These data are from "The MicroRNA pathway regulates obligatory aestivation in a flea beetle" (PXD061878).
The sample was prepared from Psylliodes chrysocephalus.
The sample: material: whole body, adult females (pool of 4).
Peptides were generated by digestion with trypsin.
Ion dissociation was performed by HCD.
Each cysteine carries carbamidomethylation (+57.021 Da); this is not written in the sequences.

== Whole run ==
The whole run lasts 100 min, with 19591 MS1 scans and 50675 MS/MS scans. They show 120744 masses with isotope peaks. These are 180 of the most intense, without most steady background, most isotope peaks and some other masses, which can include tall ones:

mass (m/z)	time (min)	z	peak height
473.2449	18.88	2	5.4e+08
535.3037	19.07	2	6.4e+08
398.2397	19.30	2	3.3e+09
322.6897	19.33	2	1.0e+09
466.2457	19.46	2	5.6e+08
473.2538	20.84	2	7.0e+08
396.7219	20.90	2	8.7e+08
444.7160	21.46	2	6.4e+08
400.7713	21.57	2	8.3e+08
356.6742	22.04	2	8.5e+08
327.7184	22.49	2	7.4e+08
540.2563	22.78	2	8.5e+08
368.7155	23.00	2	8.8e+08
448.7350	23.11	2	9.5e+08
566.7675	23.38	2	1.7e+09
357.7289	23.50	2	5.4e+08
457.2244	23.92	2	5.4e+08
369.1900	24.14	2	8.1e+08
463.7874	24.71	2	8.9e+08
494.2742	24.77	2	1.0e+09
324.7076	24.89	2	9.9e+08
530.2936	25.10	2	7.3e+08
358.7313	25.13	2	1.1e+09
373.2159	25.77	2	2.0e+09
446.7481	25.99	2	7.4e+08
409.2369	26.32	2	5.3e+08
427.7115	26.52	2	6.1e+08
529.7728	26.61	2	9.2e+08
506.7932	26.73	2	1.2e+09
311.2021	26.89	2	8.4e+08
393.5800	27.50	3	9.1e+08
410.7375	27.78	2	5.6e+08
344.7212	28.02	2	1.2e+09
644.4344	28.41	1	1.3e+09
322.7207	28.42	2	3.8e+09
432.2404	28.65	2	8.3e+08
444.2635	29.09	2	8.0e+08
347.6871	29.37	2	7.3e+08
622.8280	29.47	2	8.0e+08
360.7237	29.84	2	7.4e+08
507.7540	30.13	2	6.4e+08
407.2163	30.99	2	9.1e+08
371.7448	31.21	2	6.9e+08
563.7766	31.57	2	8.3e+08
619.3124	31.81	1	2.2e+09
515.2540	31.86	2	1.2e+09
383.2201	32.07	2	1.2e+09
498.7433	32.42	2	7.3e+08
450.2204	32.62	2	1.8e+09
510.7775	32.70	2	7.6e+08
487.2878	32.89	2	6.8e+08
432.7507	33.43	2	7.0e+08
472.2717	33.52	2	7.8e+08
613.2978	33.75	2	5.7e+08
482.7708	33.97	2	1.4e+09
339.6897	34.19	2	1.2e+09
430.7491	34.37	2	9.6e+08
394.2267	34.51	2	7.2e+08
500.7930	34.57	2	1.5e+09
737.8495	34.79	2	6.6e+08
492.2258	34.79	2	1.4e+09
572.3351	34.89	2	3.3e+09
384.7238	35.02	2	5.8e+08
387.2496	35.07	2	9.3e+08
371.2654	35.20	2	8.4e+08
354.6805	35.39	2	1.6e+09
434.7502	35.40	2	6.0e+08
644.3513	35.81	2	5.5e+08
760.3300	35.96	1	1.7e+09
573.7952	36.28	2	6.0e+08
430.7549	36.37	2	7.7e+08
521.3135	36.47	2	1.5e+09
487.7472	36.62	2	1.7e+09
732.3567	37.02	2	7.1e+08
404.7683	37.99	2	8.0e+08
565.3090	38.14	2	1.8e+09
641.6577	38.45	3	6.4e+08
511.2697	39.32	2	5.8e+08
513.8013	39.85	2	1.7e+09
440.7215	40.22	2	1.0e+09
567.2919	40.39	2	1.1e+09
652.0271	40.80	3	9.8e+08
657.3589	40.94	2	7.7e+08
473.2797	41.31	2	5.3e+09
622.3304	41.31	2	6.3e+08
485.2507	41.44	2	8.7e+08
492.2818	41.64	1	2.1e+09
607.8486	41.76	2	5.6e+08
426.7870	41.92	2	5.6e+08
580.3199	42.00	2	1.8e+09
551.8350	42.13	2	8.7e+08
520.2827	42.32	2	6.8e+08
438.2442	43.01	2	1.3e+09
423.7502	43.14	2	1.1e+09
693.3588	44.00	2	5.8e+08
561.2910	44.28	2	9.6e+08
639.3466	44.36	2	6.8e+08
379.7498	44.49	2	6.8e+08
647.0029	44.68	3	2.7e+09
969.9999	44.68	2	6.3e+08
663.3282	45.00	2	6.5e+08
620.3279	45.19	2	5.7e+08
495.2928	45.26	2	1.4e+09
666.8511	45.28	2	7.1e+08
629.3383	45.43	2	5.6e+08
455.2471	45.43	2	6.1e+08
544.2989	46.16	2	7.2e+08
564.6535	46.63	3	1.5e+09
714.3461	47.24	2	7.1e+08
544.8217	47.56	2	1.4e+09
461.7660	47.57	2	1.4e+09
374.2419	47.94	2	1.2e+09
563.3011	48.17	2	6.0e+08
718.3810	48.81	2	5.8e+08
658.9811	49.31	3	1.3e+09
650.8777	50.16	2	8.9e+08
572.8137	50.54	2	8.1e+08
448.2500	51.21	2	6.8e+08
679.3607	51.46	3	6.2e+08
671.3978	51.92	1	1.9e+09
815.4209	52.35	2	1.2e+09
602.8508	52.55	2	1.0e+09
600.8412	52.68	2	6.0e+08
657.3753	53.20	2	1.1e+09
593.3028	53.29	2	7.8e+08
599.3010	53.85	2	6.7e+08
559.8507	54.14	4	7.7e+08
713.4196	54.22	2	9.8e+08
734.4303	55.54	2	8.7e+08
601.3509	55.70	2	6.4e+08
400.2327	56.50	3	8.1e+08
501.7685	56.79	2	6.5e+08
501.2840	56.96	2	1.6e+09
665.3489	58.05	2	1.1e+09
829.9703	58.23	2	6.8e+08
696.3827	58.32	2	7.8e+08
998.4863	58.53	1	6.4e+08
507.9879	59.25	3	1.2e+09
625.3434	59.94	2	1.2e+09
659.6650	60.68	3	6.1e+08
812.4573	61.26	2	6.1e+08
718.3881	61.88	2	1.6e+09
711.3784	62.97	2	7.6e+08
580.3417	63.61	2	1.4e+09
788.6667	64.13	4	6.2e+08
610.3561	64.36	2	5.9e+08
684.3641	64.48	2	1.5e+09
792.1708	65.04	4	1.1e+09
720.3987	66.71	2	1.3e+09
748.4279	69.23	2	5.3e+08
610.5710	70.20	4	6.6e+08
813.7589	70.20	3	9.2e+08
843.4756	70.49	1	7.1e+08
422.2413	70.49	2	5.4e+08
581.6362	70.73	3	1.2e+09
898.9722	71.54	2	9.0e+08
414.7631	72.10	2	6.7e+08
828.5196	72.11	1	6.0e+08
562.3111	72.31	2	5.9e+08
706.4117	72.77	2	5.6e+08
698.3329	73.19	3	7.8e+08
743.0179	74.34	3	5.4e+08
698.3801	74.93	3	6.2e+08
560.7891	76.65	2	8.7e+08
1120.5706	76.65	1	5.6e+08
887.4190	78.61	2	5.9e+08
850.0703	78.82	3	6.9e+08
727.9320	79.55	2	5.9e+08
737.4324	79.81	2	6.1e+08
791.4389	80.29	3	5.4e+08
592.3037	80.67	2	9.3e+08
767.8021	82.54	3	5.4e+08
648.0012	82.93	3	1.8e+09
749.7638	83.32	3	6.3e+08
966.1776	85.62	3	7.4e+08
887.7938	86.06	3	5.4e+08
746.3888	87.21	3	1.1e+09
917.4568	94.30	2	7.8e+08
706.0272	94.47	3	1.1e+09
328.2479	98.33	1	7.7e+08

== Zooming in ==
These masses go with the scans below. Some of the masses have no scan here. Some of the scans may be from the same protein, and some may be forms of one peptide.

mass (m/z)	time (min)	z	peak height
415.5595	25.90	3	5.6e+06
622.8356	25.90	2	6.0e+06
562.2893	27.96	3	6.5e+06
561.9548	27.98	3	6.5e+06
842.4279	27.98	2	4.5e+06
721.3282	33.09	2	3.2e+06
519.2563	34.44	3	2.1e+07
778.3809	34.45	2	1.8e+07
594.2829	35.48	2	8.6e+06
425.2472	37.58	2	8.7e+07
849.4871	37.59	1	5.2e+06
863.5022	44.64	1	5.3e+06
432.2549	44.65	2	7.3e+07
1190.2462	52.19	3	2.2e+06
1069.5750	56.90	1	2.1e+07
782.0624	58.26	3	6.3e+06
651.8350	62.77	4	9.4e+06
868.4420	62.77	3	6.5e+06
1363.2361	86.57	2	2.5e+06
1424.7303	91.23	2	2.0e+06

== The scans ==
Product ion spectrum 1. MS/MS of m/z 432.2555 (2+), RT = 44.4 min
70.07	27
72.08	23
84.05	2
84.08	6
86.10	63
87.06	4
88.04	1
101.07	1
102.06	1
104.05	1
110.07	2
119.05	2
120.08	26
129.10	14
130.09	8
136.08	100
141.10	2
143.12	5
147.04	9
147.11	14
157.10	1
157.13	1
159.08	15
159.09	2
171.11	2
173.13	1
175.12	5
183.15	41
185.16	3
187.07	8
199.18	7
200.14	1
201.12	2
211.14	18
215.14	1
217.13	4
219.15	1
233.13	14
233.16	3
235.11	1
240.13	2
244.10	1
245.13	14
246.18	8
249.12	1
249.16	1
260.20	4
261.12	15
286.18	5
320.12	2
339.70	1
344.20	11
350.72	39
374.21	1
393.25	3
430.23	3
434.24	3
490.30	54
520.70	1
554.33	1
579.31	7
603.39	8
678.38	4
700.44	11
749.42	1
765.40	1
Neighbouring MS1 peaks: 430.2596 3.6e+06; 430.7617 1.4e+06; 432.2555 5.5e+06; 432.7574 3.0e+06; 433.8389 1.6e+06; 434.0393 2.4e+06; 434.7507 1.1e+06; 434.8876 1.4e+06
Suggested sequence: YPIPFVK [confident, 99%]
From: a variant or close relative of Salivary secreted peptide (PSYICH_LOCUS6172, A0A9P0GA05)
Matched peaks:
70.07: Imm-P
72.08: Imm-V
84.08: Imm-K-NH3
86.10: Imm-L/I
120.08: Imm-F
129.10: y1-H2O
130.09: y1-NH3
136.08: Imm-Y
147.11: y1
183.15: int(PI-CO)
211.14: int(PI)
217.13: int(PF-CO)
233.13: a2
245.13: int(PF)
246.18: y2
261.12: b2
344.20: int(PFV)
350.72: y6 2+
374.21: b3
393.25: y3
490.30: y4
554.33: int(PIPFV)
603.39: y5
700.44: y6

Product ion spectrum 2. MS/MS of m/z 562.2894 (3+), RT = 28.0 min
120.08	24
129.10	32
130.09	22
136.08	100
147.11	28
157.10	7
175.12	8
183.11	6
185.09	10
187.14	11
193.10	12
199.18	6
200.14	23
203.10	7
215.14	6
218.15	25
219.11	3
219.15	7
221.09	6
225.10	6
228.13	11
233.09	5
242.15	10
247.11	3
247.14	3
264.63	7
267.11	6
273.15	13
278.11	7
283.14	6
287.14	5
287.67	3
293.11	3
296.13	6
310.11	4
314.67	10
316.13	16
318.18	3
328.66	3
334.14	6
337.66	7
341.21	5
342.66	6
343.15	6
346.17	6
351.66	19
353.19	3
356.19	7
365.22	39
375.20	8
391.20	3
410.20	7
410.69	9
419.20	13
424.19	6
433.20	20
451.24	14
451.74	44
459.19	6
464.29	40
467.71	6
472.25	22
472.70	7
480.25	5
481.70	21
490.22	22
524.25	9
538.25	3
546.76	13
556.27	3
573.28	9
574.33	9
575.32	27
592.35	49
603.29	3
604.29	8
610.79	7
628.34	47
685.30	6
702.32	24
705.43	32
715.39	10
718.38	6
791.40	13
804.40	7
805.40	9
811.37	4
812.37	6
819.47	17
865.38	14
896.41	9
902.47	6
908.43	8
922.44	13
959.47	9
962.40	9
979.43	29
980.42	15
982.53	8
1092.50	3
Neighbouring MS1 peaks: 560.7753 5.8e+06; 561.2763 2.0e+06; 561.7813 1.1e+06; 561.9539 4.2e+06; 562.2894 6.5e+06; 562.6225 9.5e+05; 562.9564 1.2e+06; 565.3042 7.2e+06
Suggested sequence: KSHGYEYNIQVFAK as its M+1 isotope [confident, 99%]
From: Salivary secreted peptide (PSYICH_LOCUS6172, A0A9P0GA05)
Matched peaks:
120.08: Imm-F
129.10: y1-H2O
130.09: y1-NH3
136.08: Imm-Y
147.11: y1
183.11: y3 2+
193.10: int(GY-CO)
200.14: y2-H2O
218.15: y2
219.11: int(FA)
219.15: int(VF-CO)
221.09: int(GY)
225.10: int(SH)
228.13: int(NI)
242.15: int(IQ)
247.14: int(VF)
278.11: int(YN)
287.14: b5 2+
293.11: int(YE)
318.18: int(VFA)
342.66: b6-H2O 2+
343.15: b6-NH3 2+
351.66: b6 2+
353.19: b3
356.19: int(NIQ)
365.22: y3
375.20: int(QVF)
391.20: int(YNI)
424.19: b7-H2O 2+
433.20: b7 2+
464.29: y4
481.70: b8-NH3 2+
490.22: b8 2+
538.25: b9-NH3 2+
546.76: b9 2+
573.28: b5
575.32: y5-NH3
592.35: y5
610.79: b10 2+
685.30: b6-NH3
702.32: b6
705.43: y6
819.47: y7
865.38: b7
962.40: b8-NH3
979.43: b8
982.53: y8
1092.50: b9

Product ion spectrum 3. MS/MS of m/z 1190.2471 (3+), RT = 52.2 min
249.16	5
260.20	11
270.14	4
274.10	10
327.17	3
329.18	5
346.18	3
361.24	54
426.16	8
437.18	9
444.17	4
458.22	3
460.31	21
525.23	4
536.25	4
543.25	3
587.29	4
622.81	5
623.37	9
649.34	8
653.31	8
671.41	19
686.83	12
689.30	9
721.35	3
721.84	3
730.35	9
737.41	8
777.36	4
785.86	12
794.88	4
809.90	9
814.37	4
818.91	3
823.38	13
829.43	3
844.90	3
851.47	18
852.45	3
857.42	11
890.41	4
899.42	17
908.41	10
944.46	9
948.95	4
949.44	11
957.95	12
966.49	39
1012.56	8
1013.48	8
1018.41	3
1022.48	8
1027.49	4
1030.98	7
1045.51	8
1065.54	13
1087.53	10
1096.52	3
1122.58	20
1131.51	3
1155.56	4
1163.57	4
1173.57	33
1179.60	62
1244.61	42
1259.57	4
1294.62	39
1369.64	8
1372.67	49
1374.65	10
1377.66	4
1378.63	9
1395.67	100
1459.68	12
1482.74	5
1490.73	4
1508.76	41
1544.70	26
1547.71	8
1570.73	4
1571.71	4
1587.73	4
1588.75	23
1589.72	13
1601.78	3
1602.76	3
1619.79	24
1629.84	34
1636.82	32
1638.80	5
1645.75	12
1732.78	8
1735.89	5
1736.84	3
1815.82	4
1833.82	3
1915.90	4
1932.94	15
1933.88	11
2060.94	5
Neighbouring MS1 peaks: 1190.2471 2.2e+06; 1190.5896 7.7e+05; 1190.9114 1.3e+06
Suggested sequence: IYCVLAHSTQAQSEGSTVQITDGGVDNNYVTLK [confident, 99%]
From: a variant or close relative of Salivary secreted peptide (PSYICH_LOCUS6172, A0A9P0GA05)
Matched peaks:
249.16: a2
260.20: y2
274.10: int(SEG)
329.18: int(TVQ)
361.24: y3
437.18: b3
458.22: int(QITD)
460.31: y4
536.25: b4
587.29: b10 2+
622.81: b11 2+
623.37: y5
649.34: b5
686.83: b12 2+
721.35: b13-H2O 2+
721.84: b13-NH3 2+
730.35: b13 2+
737.41: y6
785.86: b14-H2O 2+
794.88: b14 2+
809.90: y15-H2O 2+
814.37: b15-H2O 2+
818.91: y15 2+
823.38: b15 2+
829.43: a7
851.47: y7
857.42: b7
908.41: b17-H2O 2+
944.46: b8
957.95: b18-H2O 2+
966.49: y8
1022.48: b19-NH3 2+
1027.49: b9-H2O
1030.98: b19 2+
1045.51: b9
1065.54: y9
1087.53: b20 2+
1122.58: y10
1155.56: b10-H2O
1173.57: b10
1179.60: y11
1244.61: b11
1294.62: y12
1372.67: b12
1377.66: y13-H2O
1378.63: y13-NH3
1395.67: y13
1459.68: b13
1490.73: y14-H2O
1508.76: y14
1570.73: b14-H2O
1571.71: b14-NH3
1588.75: b14
1619.79: y15-NH3
1636.82: y15
1645.75: b15
1732.78: b16
1735.89: y16
1815.82: b17-H2O
1833.82: b17
1915.90: b18-NH3
1932.94: b18
2060.94: b19

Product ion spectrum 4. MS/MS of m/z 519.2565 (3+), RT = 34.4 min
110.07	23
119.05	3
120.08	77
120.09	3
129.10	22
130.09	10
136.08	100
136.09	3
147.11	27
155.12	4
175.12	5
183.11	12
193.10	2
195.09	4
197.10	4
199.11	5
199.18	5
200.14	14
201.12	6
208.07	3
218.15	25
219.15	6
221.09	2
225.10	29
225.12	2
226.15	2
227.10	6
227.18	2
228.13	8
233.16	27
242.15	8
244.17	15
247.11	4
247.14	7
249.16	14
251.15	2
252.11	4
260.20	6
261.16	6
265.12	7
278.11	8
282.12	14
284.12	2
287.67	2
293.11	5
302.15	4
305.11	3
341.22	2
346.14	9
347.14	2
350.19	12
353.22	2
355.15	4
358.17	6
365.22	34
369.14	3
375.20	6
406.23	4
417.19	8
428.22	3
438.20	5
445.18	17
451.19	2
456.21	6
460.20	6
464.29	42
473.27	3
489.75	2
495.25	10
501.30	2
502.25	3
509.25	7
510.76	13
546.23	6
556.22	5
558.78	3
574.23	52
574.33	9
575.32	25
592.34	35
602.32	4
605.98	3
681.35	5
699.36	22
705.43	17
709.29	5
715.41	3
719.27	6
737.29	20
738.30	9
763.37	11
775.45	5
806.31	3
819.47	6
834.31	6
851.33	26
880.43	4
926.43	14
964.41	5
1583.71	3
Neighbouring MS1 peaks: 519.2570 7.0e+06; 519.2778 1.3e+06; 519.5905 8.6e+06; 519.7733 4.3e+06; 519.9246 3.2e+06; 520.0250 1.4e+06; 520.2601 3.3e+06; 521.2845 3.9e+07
Suggested sequence: SHGYEYNIQVFAK [confident, 99%]
From: Salivary secreted peptide (PSYICH_LOCUS6172, A0A9P0GA05)
Matched peaks:
110.07: Imm-H
120.08: Imm-F
129.10: y1-H2O
130.09: y1-NH3
136.08: Imm-Y
147.11: y1
183.11: y3 2+
193.10: int(GY-CO)
195.09: int(HG)
197.10: a2
200.14: y2-H2O
201.12: y2-NH3
218.15: y2
219.15: int(VF-CO)
221.09: int(GY)
225.10: b2
228.13: int(NI)
242.15: int(IQ)
247.14: int(VF)
265.12: int(YE-CO)
278.11: int(YN)
282.12: b3
293.11: int(YE)
341.22: int(IQV)
353.22: y6 2+
365.22: y3
369.14: b6 2+
375.20: int(QVF)
417.19: a4
445.18: b4
464.29: y4
546.23: a5
556.22: b5-H2O
574.23: b5
575.32: y5-NH3
592.34: y5
705.43: y6
709.29: a6
719.27: b6-H2O
737.29: b6
819.47: y7
834.31: b7-NH3
851.33: b7
964.41: b8

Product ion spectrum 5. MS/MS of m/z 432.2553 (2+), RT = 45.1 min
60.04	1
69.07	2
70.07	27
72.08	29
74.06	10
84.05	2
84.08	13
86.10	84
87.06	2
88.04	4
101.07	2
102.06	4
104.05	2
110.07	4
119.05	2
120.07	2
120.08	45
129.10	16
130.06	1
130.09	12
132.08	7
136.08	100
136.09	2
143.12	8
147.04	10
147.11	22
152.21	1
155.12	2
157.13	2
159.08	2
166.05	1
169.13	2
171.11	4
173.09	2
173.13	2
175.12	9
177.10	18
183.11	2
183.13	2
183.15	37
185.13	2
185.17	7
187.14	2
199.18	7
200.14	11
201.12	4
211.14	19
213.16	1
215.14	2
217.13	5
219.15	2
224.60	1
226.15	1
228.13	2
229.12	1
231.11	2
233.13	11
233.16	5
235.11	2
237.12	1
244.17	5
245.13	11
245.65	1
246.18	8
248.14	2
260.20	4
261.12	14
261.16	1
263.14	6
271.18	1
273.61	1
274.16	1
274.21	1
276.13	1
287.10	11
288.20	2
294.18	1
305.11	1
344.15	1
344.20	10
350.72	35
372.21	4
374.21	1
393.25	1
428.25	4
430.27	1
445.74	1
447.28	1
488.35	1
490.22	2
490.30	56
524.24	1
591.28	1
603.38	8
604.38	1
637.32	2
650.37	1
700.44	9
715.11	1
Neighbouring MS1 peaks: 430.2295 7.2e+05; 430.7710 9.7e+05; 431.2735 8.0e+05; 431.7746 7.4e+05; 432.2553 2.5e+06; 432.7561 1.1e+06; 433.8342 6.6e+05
The same precursor as scan 1. Shared peaks include scan 1's b3, y1, y2, y3, y4, y5, y6 and y6 2+.
Suggested sequence: YPIPFVK [confident, 99%]
From: a variant or close relative of Salivary secreted peptide (PSYICH_LOCUS6172, A0A9P0GA05)
Matched peaks:
70.07: Imm-P
72.08: Imm-V
84.08: Imm-K-NH3
86.10: Imm-L/I
120.08: Imm-F
129.10: y1-H2O
130.09: y1-NH3
136.08: Imm-Y
147.11: y1
183.15: int(PI-CO)
211.14: int(PI)
217.13: int(PF-CO)
233.13: a2
245.13: int(PF)
245.65: y4 2+
246.18: y2
261.12: b2
344.20: int(PFV)
350.72: y6 2+
374.21: b3
393.25: y3
490.30: y4
603.38: y5
700.44: y6

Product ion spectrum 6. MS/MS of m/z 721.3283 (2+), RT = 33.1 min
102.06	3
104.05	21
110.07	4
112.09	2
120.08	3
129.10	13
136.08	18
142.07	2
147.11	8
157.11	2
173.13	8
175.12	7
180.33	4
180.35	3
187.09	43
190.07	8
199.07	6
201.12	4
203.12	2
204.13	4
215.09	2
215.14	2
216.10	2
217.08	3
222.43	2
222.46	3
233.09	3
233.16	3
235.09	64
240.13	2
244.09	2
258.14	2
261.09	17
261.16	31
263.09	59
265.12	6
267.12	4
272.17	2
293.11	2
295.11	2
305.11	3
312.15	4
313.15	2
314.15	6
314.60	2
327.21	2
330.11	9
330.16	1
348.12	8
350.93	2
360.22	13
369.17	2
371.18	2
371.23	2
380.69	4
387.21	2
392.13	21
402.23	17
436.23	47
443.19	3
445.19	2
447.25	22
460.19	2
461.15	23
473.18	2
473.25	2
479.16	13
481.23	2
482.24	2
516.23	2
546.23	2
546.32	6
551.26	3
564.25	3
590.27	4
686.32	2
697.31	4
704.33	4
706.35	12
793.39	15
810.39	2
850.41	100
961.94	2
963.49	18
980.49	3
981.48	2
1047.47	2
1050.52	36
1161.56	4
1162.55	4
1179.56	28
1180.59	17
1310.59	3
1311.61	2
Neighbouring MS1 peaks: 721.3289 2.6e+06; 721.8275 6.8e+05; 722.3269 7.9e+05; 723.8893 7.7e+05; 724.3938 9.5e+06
Suggested sequence: MMESIGSCVSVGGK [confident, 99%]
From: Enoyl reductase (ER) domain-containing protein (PSYICH_LOCUS15516, A0A9P0D6D8)
Matched peaks:
102.06: Imm-E
104.05: Imm-M
129.10: y1-H2O
147.11: y1
173.13: int(SI-CO)
199.07: int(ES-H2O)
201.12: int(SI)
204.13: y2
217.08: int(ES)
233.09: int(ME-CO)
235.09: a2
240.13: int(SIG-H2O)
258.14: int(SIG)
261.09: int(ME)
261.16: y3
263.09: b2
312.15: int(ESI-H2O)
330.11: int(MES-H2O)
330.16: int(ESI)
348.12: int(MES)
360.22: y4
392.13: b3
447.25: y5
461.15: b4-H2O
473.25: y10-H2O 2+
479.16: b4
482.24: y10 2+
546.32: y6
706.35: y7
793.39: y8
850.41: y9
963.49: y10
1050.52: y11
1161.56: y12-H2O
1162.55: y12-H2O isotope
1179.56: y12
1310.59: y13

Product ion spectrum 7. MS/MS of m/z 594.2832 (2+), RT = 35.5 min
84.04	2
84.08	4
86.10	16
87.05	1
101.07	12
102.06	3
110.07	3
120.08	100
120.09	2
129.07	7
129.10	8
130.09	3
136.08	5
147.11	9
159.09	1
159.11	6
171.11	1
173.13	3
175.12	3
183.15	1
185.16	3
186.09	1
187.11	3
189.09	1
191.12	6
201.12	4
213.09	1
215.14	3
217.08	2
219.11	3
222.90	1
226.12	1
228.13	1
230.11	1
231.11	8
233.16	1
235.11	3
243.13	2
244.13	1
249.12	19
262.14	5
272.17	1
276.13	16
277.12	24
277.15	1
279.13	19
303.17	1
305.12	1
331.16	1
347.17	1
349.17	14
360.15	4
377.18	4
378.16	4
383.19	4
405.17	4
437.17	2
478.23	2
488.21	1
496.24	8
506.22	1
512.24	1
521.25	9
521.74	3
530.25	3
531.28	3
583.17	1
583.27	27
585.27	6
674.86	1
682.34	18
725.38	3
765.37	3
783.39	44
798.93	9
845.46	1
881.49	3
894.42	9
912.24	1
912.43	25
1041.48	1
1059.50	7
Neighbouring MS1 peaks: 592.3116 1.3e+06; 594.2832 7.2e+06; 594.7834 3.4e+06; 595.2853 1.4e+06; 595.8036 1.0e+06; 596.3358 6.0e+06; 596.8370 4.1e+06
Suggested sequence: GAFETVSFSDK [confident, 99%]
From: Enoyl reductase (ER) domain-containing protein (PSYICH_LOCUS15516, A0A9P0D6D8)
Matched peaks:
84.04: Imm-E-H2O
84.08: Imm-K-NH3
101.07: a2
102.06: Imm-E
120.08: Imm-F
129.07: b2
129.10: y1-H2O
130.09: y1-NH3
147.11: y1
159.11: int(VS-CO)
173.13: int(TV-CO)
187.11: int(VS)
191.12: int(AF-CO)
201.12: int(TV)
219.11: int(AF)
235.11: int(SF)
244.13: y2-H2O
249.12: int(FE-CO)
262.14: y2
276.13: b3
277.12: int(FE)
331.16: y3-H2O
349.17: y3
360.15: int(FET-H2O)
377.18: a4
378.16: int(FET)
383.19: y7-H2O 2+
405.17: b4
437.17: int(SFSD)
478.23: y4-H2O
488.21: b5-H2O
496.24: y4
506.22: b5
521.25: y9-H2O 2+
521.74: y9-NH3 2+
583.27: y5
682.34: y6
783.39: y7
894.42: y8-H2O
912.43: y8
1041.48: y9-H2O
1059.50: y9

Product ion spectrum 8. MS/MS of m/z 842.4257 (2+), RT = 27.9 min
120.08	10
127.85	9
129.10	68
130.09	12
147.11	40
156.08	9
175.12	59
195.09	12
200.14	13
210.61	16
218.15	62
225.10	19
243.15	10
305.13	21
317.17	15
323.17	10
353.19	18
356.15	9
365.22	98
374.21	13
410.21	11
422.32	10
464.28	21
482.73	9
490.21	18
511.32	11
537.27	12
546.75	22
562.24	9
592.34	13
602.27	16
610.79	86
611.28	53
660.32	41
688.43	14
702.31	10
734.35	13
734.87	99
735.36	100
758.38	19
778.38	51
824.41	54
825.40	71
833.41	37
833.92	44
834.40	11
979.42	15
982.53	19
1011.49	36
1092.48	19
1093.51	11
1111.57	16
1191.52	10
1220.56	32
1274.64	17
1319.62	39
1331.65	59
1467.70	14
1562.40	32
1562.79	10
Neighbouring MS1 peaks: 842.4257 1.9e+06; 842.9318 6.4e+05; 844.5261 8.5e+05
Relative to scan 4, the neutral mass is about 128.09 Da heavier. Recurring here: scan 4's y1, y2, y3, y4 and y5. Moved by the same mass: scan 4's b2 to 353.19 (b3 here), b3 to 410.21 (b4 here), b5 to 702.31 (b6 here), b7 to 979.42 (b8 here), b8 to 1092.48 (b9 here).
Suggested sequence: KSHGYEYNIQVFAK [confident, 99%]
From: Salivary secreted peptide (PSYICH_LOCUS6172, A0A9P0GA05)
Matched peaks:
120.08: Imm-F
129.10: y1-H2O
130.09: y1-NH3
147.11: y1
195.09: int(HG)
200.14: y2-H2O
218.15: y2
225.10: int(SH)
353.19: b3
365.22: y3
410.21: b4
464.28: y4
490.21: b8 2+
546.75: b9 2+
592.34: y5
602.27: b10-NH3 2+
610.79: b10 2+
660.32: b11 2+
702.31: b6
734.87: y12 2+
735.36: y12 2+ isotope
778.38: y13 2+
833.41: p-H2O 2+
833.92: p-NH3 2+
979.42: b8
982.53: y8
1092.48: b9
1111.57: y9
1220.56: b10
1274.64: y10
1319.62: b11
1331.65: y11

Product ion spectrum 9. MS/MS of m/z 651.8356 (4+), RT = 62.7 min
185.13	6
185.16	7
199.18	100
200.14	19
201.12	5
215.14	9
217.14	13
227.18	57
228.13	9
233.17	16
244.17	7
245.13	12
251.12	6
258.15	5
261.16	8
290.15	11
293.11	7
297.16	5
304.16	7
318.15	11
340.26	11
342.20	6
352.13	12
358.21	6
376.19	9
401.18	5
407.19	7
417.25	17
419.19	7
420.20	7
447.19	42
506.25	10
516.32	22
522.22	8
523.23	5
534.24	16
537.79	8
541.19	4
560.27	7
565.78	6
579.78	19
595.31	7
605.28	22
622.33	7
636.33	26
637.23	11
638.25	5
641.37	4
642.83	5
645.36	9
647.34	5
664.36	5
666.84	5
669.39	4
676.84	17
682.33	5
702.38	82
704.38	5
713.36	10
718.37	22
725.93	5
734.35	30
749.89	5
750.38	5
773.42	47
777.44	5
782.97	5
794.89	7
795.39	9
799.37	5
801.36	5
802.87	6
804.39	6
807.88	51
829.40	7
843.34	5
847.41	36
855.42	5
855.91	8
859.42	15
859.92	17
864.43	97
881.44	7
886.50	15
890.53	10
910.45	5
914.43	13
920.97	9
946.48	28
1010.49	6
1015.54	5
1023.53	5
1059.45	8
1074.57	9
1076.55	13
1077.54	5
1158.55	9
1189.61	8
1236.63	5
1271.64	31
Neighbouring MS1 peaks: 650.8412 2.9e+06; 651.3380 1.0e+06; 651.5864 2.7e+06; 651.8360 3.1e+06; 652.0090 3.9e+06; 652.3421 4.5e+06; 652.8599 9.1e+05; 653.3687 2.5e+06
Suggested sequence: FKHESGDLPFIPGYELAGEVIER as its M+1 isotope [confident, 99%]
From: Enoyl reductase (ER) domain-containing protein (PSYICH_LOCUS15516, A0A9P0D6D8)
Matched peaks:
304.16: y2
318.15: int(PGY)
342.20: int(EVI)
358.21: int(LPF)
401.18: b7 2+
417.25: y3
447.19: int(PGYE)
506.25: b9 2+
516.32: y4
560.27: int(PGYEL)
579.78: b10 2+
636.33: b11 2+
645.36: y5
666.84: y12 2+
702.38: y6
713.36: b13 2+
773.42: y7
794.89: b14 2+
795.39: b14 2+ isotope
801.36: b7
859.42: b15 2+
859.92: b15 2+ isotope
886.50: y8
914.43: b8
1015.54: y9
1271.64: b11

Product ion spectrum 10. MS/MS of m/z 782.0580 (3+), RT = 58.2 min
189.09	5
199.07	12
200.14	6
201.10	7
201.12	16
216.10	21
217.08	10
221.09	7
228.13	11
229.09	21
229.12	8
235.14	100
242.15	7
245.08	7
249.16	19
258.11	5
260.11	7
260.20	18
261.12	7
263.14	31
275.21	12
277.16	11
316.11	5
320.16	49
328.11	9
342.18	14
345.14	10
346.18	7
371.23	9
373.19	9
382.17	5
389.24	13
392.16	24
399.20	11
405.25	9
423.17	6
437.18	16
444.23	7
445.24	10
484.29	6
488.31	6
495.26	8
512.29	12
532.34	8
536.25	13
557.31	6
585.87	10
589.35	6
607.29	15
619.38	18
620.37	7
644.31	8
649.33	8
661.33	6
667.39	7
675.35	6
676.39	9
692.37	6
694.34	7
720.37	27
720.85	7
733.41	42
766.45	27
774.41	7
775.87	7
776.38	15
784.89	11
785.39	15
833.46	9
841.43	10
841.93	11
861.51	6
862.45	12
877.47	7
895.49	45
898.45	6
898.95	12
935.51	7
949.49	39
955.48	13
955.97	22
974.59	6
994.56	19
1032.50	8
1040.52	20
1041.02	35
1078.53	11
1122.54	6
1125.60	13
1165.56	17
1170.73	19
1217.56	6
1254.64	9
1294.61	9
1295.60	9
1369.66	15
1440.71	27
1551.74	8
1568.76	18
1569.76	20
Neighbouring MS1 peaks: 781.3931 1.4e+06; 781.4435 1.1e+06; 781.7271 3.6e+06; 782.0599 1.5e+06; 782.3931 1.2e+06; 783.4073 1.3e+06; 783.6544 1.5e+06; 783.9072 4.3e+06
Suggested sequence: IYCVLALSQESESEGSTVEIK as its M+2 isotope [confident, 98%]
From: Salivary secreted peptide (PSYICH_LOCUS6172, A0A9P0GA05)
Matched peaks:
249.16: a2
260.20: y2
277.16: b2
371.23: y3-H2O
373.19: int(CVL)
389.24: y3
423.17: int(YCV)
437.18: b3
444.23: int(CVLA)
488.31: y4
536.25: b4
589.35: y5
649.33: b5
676.39: y6
720.37: b6
733.41: y7
833.46: b7
862.45: y8
949.49: y9
1078.53: y10
1165.56: y11
1294.61: y12

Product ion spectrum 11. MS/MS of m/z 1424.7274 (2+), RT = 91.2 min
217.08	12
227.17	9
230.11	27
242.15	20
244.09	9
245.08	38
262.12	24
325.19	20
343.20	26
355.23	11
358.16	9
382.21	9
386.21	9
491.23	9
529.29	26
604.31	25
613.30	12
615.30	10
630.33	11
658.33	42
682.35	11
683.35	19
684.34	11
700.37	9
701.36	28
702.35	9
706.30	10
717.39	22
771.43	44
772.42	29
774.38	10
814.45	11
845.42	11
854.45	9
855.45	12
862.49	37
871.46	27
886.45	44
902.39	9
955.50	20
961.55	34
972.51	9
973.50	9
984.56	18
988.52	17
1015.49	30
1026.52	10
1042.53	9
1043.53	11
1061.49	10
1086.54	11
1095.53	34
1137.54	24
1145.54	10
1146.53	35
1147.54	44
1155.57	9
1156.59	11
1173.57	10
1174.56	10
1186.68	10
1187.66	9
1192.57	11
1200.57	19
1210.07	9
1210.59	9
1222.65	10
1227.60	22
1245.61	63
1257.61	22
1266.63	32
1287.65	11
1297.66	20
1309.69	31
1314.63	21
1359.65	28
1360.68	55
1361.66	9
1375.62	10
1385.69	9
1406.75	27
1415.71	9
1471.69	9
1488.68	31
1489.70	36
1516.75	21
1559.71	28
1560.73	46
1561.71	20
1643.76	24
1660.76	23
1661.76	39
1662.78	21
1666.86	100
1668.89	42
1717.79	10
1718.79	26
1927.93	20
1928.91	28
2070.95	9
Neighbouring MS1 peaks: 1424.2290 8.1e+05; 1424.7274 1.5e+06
Suggested sequence: unassigned

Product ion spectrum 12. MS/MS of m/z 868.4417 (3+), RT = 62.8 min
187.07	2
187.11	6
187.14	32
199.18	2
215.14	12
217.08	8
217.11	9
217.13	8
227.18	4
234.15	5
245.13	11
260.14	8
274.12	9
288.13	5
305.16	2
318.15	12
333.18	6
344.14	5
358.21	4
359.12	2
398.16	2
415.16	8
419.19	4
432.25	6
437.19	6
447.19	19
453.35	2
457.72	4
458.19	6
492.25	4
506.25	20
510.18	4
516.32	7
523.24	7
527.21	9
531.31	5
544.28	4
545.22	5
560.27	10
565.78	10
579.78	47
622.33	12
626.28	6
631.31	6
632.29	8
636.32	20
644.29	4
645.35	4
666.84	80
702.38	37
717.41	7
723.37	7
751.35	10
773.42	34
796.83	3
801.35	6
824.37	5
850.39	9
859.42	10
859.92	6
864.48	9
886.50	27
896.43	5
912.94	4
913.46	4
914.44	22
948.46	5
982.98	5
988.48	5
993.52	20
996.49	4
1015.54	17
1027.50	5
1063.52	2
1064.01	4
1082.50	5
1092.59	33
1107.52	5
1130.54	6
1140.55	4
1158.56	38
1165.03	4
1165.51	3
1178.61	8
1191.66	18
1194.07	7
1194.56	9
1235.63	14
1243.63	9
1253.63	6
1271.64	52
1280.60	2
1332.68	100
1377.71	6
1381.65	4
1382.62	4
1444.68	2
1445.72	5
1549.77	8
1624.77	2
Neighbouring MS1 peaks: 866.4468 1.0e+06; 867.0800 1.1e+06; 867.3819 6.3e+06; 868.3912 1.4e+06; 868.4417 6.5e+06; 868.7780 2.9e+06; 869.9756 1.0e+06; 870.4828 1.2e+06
Suggested sequence: FKHESGDLPFIPGYELAGEVIER [confident, 99%]
From: Enoyl reductase (ER) domain-containing protein (PSYICH_LOCUS15516, A0A9P0D6D8)
Matched peaks:
187.07: int(GE)
217.08: int(ES)
217.13: int(PF-CO)
245.13: int(PF)
318.15: int(PGY)
358.21: int(LPF)
447.19: int(PGYE)
457.72: b8 2+
506.25: b9 2+
516.32: y4
560.27: int(PGYEL)
579.78: b10 2+
631.31: int(PGYELA)
636.32: b11 2+
645.35: y5
666.84: y12 2+
702.38: y6
773.42: y7
801.35: b7
886.50: y8
896.43: b8-H2O
914.44: b8
1015.54: y9
1140.55: b10-H2O
1158.56: b10
1178.61: y10
1235.63: y11
1253.63: b11-H2O
1271.64: b11
1332.68: y12

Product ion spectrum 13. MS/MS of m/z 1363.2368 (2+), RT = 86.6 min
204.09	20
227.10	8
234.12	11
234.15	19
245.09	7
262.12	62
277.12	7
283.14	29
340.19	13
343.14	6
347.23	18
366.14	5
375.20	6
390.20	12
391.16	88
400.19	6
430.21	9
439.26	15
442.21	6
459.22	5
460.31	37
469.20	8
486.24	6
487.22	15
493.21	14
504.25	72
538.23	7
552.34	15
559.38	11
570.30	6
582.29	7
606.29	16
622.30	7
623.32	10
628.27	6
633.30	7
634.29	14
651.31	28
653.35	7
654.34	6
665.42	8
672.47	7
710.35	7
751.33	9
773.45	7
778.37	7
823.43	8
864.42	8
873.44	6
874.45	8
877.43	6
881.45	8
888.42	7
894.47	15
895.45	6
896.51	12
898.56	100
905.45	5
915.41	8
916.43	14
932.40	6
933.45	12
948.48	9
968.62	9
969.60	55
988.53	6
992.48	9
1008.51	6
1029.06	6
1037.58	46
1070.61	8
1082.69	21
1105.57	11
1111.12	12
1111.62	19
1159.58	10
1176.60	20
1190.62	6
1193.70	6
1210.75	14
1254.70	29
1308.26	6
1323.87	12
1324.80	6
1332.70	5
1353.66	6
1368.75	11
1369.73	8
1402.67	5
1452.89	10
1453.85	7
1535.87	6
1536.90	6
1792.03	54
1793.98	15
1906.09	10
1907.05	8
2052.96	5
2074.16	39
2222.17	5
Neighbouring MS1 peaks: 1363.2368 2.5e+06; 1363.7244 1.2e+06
Suggested sequence: NFELFPANPNQELQLAPELVLISK as its M+1 isotope [confident, 99%]
From: Cytochrome P450 (PSYICH_LOCUS8991, A0A9P0CV97)
Matched peaks:
227.10: int(PE)
234.12: a2
234.15: y2
245.09: b2-NH3
262.12: b2
277.12: int(FE)
283.14: int(PAN)
347.23: y3
390.20: int(FEL)
391.16: b3
430.21: int(FPAN)
439.26: int(PELV)
460.31: y4
469.20: int(PNQE)
486.24: b4-H2O
487.22: b4-NH3
504.25: b4
552.34: int(PELVL)
559.38: y5
582.29: int(PNQEL)
622.30: int(PANPNQ)
623.32: a5
633.30: b5-H2O
634.29: b5-NH3
651.31: b5
672.47: y6
710.35: int(PNQELQ)
896.51: y16 2+
898.56: y8
905.45: a8
916.43: b8-NH3
933.45: b8
969.60: y9
1029.06: y19-NH3 2+
1037.58: y19 2+
1082.69: y10
1111.12: y20 2+
1111.62: y20 2+ isotope
1193.70: y11-NH3
1210.75: y11
1452.89: y13
1792.03: y16
1906.09: y17
2074.16: y19

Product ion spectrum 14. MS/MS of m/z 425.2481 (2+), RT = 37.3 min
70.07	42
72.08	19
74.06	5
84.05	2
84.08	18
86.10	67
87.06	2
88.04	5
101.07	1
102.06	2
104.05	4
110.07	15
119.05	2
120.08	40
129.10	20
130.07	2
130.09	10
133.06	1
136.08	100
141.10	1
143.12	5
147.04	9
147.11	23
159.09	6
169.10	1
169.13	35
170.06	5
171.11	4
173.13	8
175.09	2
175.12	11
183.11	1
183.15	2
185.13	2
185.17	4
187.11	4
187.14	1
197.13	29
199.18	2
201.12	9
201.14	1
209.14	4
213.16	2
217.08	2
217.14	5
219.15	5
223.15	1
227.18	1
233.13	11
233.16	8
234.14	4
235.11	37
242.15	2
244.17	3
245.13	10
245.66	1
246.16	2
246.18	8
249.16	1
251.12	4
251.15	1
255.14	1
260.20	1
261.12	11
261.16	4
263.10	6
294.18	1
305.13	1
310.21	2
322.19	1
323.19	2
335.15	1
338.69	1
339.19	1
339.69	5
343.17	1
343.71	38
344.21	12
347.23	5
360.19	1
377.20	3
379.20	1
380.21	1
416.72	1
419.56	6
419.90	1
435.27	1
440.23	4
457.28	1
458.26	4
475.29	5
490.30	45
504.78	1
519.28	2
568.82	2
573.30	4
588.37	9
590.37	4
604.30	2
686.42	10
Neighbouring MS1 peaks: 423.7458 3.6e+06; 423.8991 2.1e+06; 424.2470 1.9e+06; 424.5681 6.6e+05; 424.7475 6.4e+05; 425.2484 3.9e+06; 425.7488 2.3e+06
Suggested sequence: YPVPFVK [fairly confident, 85%]
From: Salivary secreted peptide (PSYICH_LOCUS6172, A0A9P0GA05)
Matched peaks:
70.07: Imm-P
72.08: Imm-V
84.08: Imm-K-NH3
120.08: Imm-F
129.10: y1-H2O
130.09: y1-NH3
136.08: Imm-Y
147.11: y1
169.13: int(PV-CO)
197.13: int(PV)
233.13: a2
245.13: int(PF)
245.66: y4 2+
246.18: y2
261.12: b2
294.18: int(PVP)
343.71: y6 2+
360.19: b3
490.30: y4
604.30: b5
686.42: y6

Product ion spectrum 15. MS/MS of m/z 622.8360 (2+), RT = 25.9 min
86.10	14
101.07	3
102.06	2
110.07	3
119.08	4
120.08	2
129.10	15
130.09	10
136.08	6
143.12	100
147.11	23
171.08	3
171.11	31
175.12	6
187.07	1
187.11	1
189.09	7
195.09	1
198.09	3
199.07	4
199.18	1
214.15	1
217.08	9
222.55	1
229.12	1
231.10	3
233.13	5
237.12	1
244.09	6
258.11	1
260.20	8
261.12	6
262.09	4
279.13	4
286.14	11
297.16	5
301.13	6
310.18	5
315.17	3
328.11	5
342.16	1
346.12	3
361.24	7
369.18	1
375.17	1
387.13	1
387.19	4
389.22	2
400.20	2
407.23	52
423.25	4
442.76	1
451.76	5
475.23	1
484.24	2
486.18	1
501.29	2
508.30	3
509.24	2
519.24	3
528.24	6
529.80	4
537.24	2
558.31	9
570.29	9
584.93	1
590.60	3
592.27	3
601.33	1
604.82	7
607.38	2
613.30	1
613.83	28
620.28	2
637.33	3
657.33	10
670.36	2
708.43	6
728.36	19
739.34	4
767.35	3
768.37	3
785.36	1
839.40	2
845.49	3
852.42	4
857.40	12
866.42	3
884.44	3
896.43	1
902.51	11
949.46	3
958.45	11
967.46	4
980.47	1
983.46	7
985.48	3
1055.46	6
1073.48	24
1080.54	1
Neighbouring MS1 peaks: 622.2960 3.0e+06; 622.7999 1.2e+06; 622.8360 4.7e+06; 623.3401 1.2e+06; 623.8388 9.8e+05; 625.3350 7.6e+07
Suggested sequence: EGGVGHTFVTLK [confident, 99%]
From: Salivary secreted peptide (PSYICH_LOCUS6172, A0A9P0GA05)
Matched peaks:
86.10: Imm-L/I
102.06: a1
110.07: Imm-H
120.08: Imm-F
129.10: y1-H2O
130.09: y1-NH3
147.11: y1
187.07: b2
244.09: b3
260.20: y2
361.24: y3
423.25: y7 2+
442.76: y8-H2O 2+
451.76: y8 2+
484.24: b10-H2O 2+
501.29: y9 2+
509.24: a6
529.80: y10 2+
537.24: b6
558.31: y11 2+
607.38: y5
613.83: p-H2O 2+
620.28: b7-H2O
708.43: y6
767.35: b8-H2O
785.36: b8
845.49: y7
866.42: b9-H2O
902.51: y8
967.46: b10-H2O
1080.54: b11-H2O
Looks chimeric with: GIDTEASYPYK (2+), giving b2 171.11, b3 286.14, y2 310.18, b4 387.19, y3 407.23, y4 570.29, y5 657.33, y6 728.36, y7 857.40, y8 958.45, y9 1073.48

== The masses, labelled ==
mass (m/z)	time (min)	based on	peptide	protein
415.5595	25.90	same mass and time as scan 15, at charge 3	EGGVGHTFVTLK	Salivary secreted peptide (A0A9P0GA05)
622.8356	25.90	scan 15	EGGVGHTFVTLK	Salivary secreted peptide (A0A9P0GA05)
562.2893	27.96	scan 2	KSHGYEYNIQVFAK as its M+1 isotope	Salivary secreted peptide (A0A9P0GA05)
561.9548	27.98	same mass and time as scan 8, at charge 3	KSHGYEYNIQVFAK	Salivary secreted peptide (A0A9P0GA05)
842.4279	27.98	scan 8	KSHGYEYNIQVFAK	Salivary secreted peptide (A0A9P0GA05)
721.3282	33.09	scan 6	MMESIGSCVSVGGK	Enoyl reductase (ER) domain-containing protein (A0A9P0D6D8)
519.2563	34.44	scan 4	SHGYEYNIQVFAK	Salivary secreted peptide (A0A9P0GA05)
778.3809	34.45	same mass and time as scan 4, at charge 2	SHGYEYNIQVFAK	Salivary secreted peptide (A0A9P0GA05)
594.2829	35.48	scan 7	GAFETVSFSDK	Enoyl reductase (ER) domain-containing protein (A0A9P0D6D8)
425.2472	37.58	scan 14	YPVPFVK	Salivary secreted peptide (A0A9P0GA05)
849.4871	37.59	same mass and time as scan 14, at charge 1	YPVPFVK	Salivary secreted peptide (A0A9P0GA05)
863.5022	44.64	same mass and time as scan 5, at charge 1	YPIPFVK	a variant or close relative of Salivary secreted peptide (A0A9P0GA05)
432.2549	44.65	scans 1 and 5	YPIPFVK	a variant or close relative of Salivary secreted peptide (A0A9P0GA05)
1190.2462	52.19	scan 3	IYCVLAHSTQAQSEGSTVQITDGGVDNNYVTLK	a variant or close relative of Salivary secreted peptide (A0A9P0GA05)
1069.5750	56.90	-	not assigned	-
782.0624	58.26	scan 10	IYCVLALSQESESEGSTVEIK as its M+2 isotope	Salivary secreted peptide (A0A9P0GA05)
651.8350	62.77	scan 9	FKHESGDLPFIPGYELAGEVIER as its M+1 isotope	Enoyl reductase (ER) domain-containing protein (A0A9P0D6D8)
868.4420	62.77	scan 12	FKHESGDLPFIPGYELAGEVIER	Enoyl reductase (ER) domain-containing protein (A0A9P0D6D8)
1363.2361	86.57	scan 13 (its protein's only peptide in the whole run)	NFELFPANPNQELQLAPELVLISK as its M+1 isotope	Cytochrome P450 (A0A9P0CV97) (rests on one peptide)
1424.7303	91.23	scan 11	not assigned	-

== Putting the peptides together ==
- Scans 1, 2, 3, 4, 5, 8, 10, 14 and 15: 7 peptides of Salivary secreted peptide (PSYICH_LOCUS6172, A0A9P0GA05) or of its close relatives.
- Scans 6, 7, 9 and 12: 3 peptides of Enoyl reductase (ER) domain-containing protein (PSYICH_LOCUS15516, A0A9P0D6D8). These scans cover residues 70-92, 209-219 and 244-257 of its 345 residues.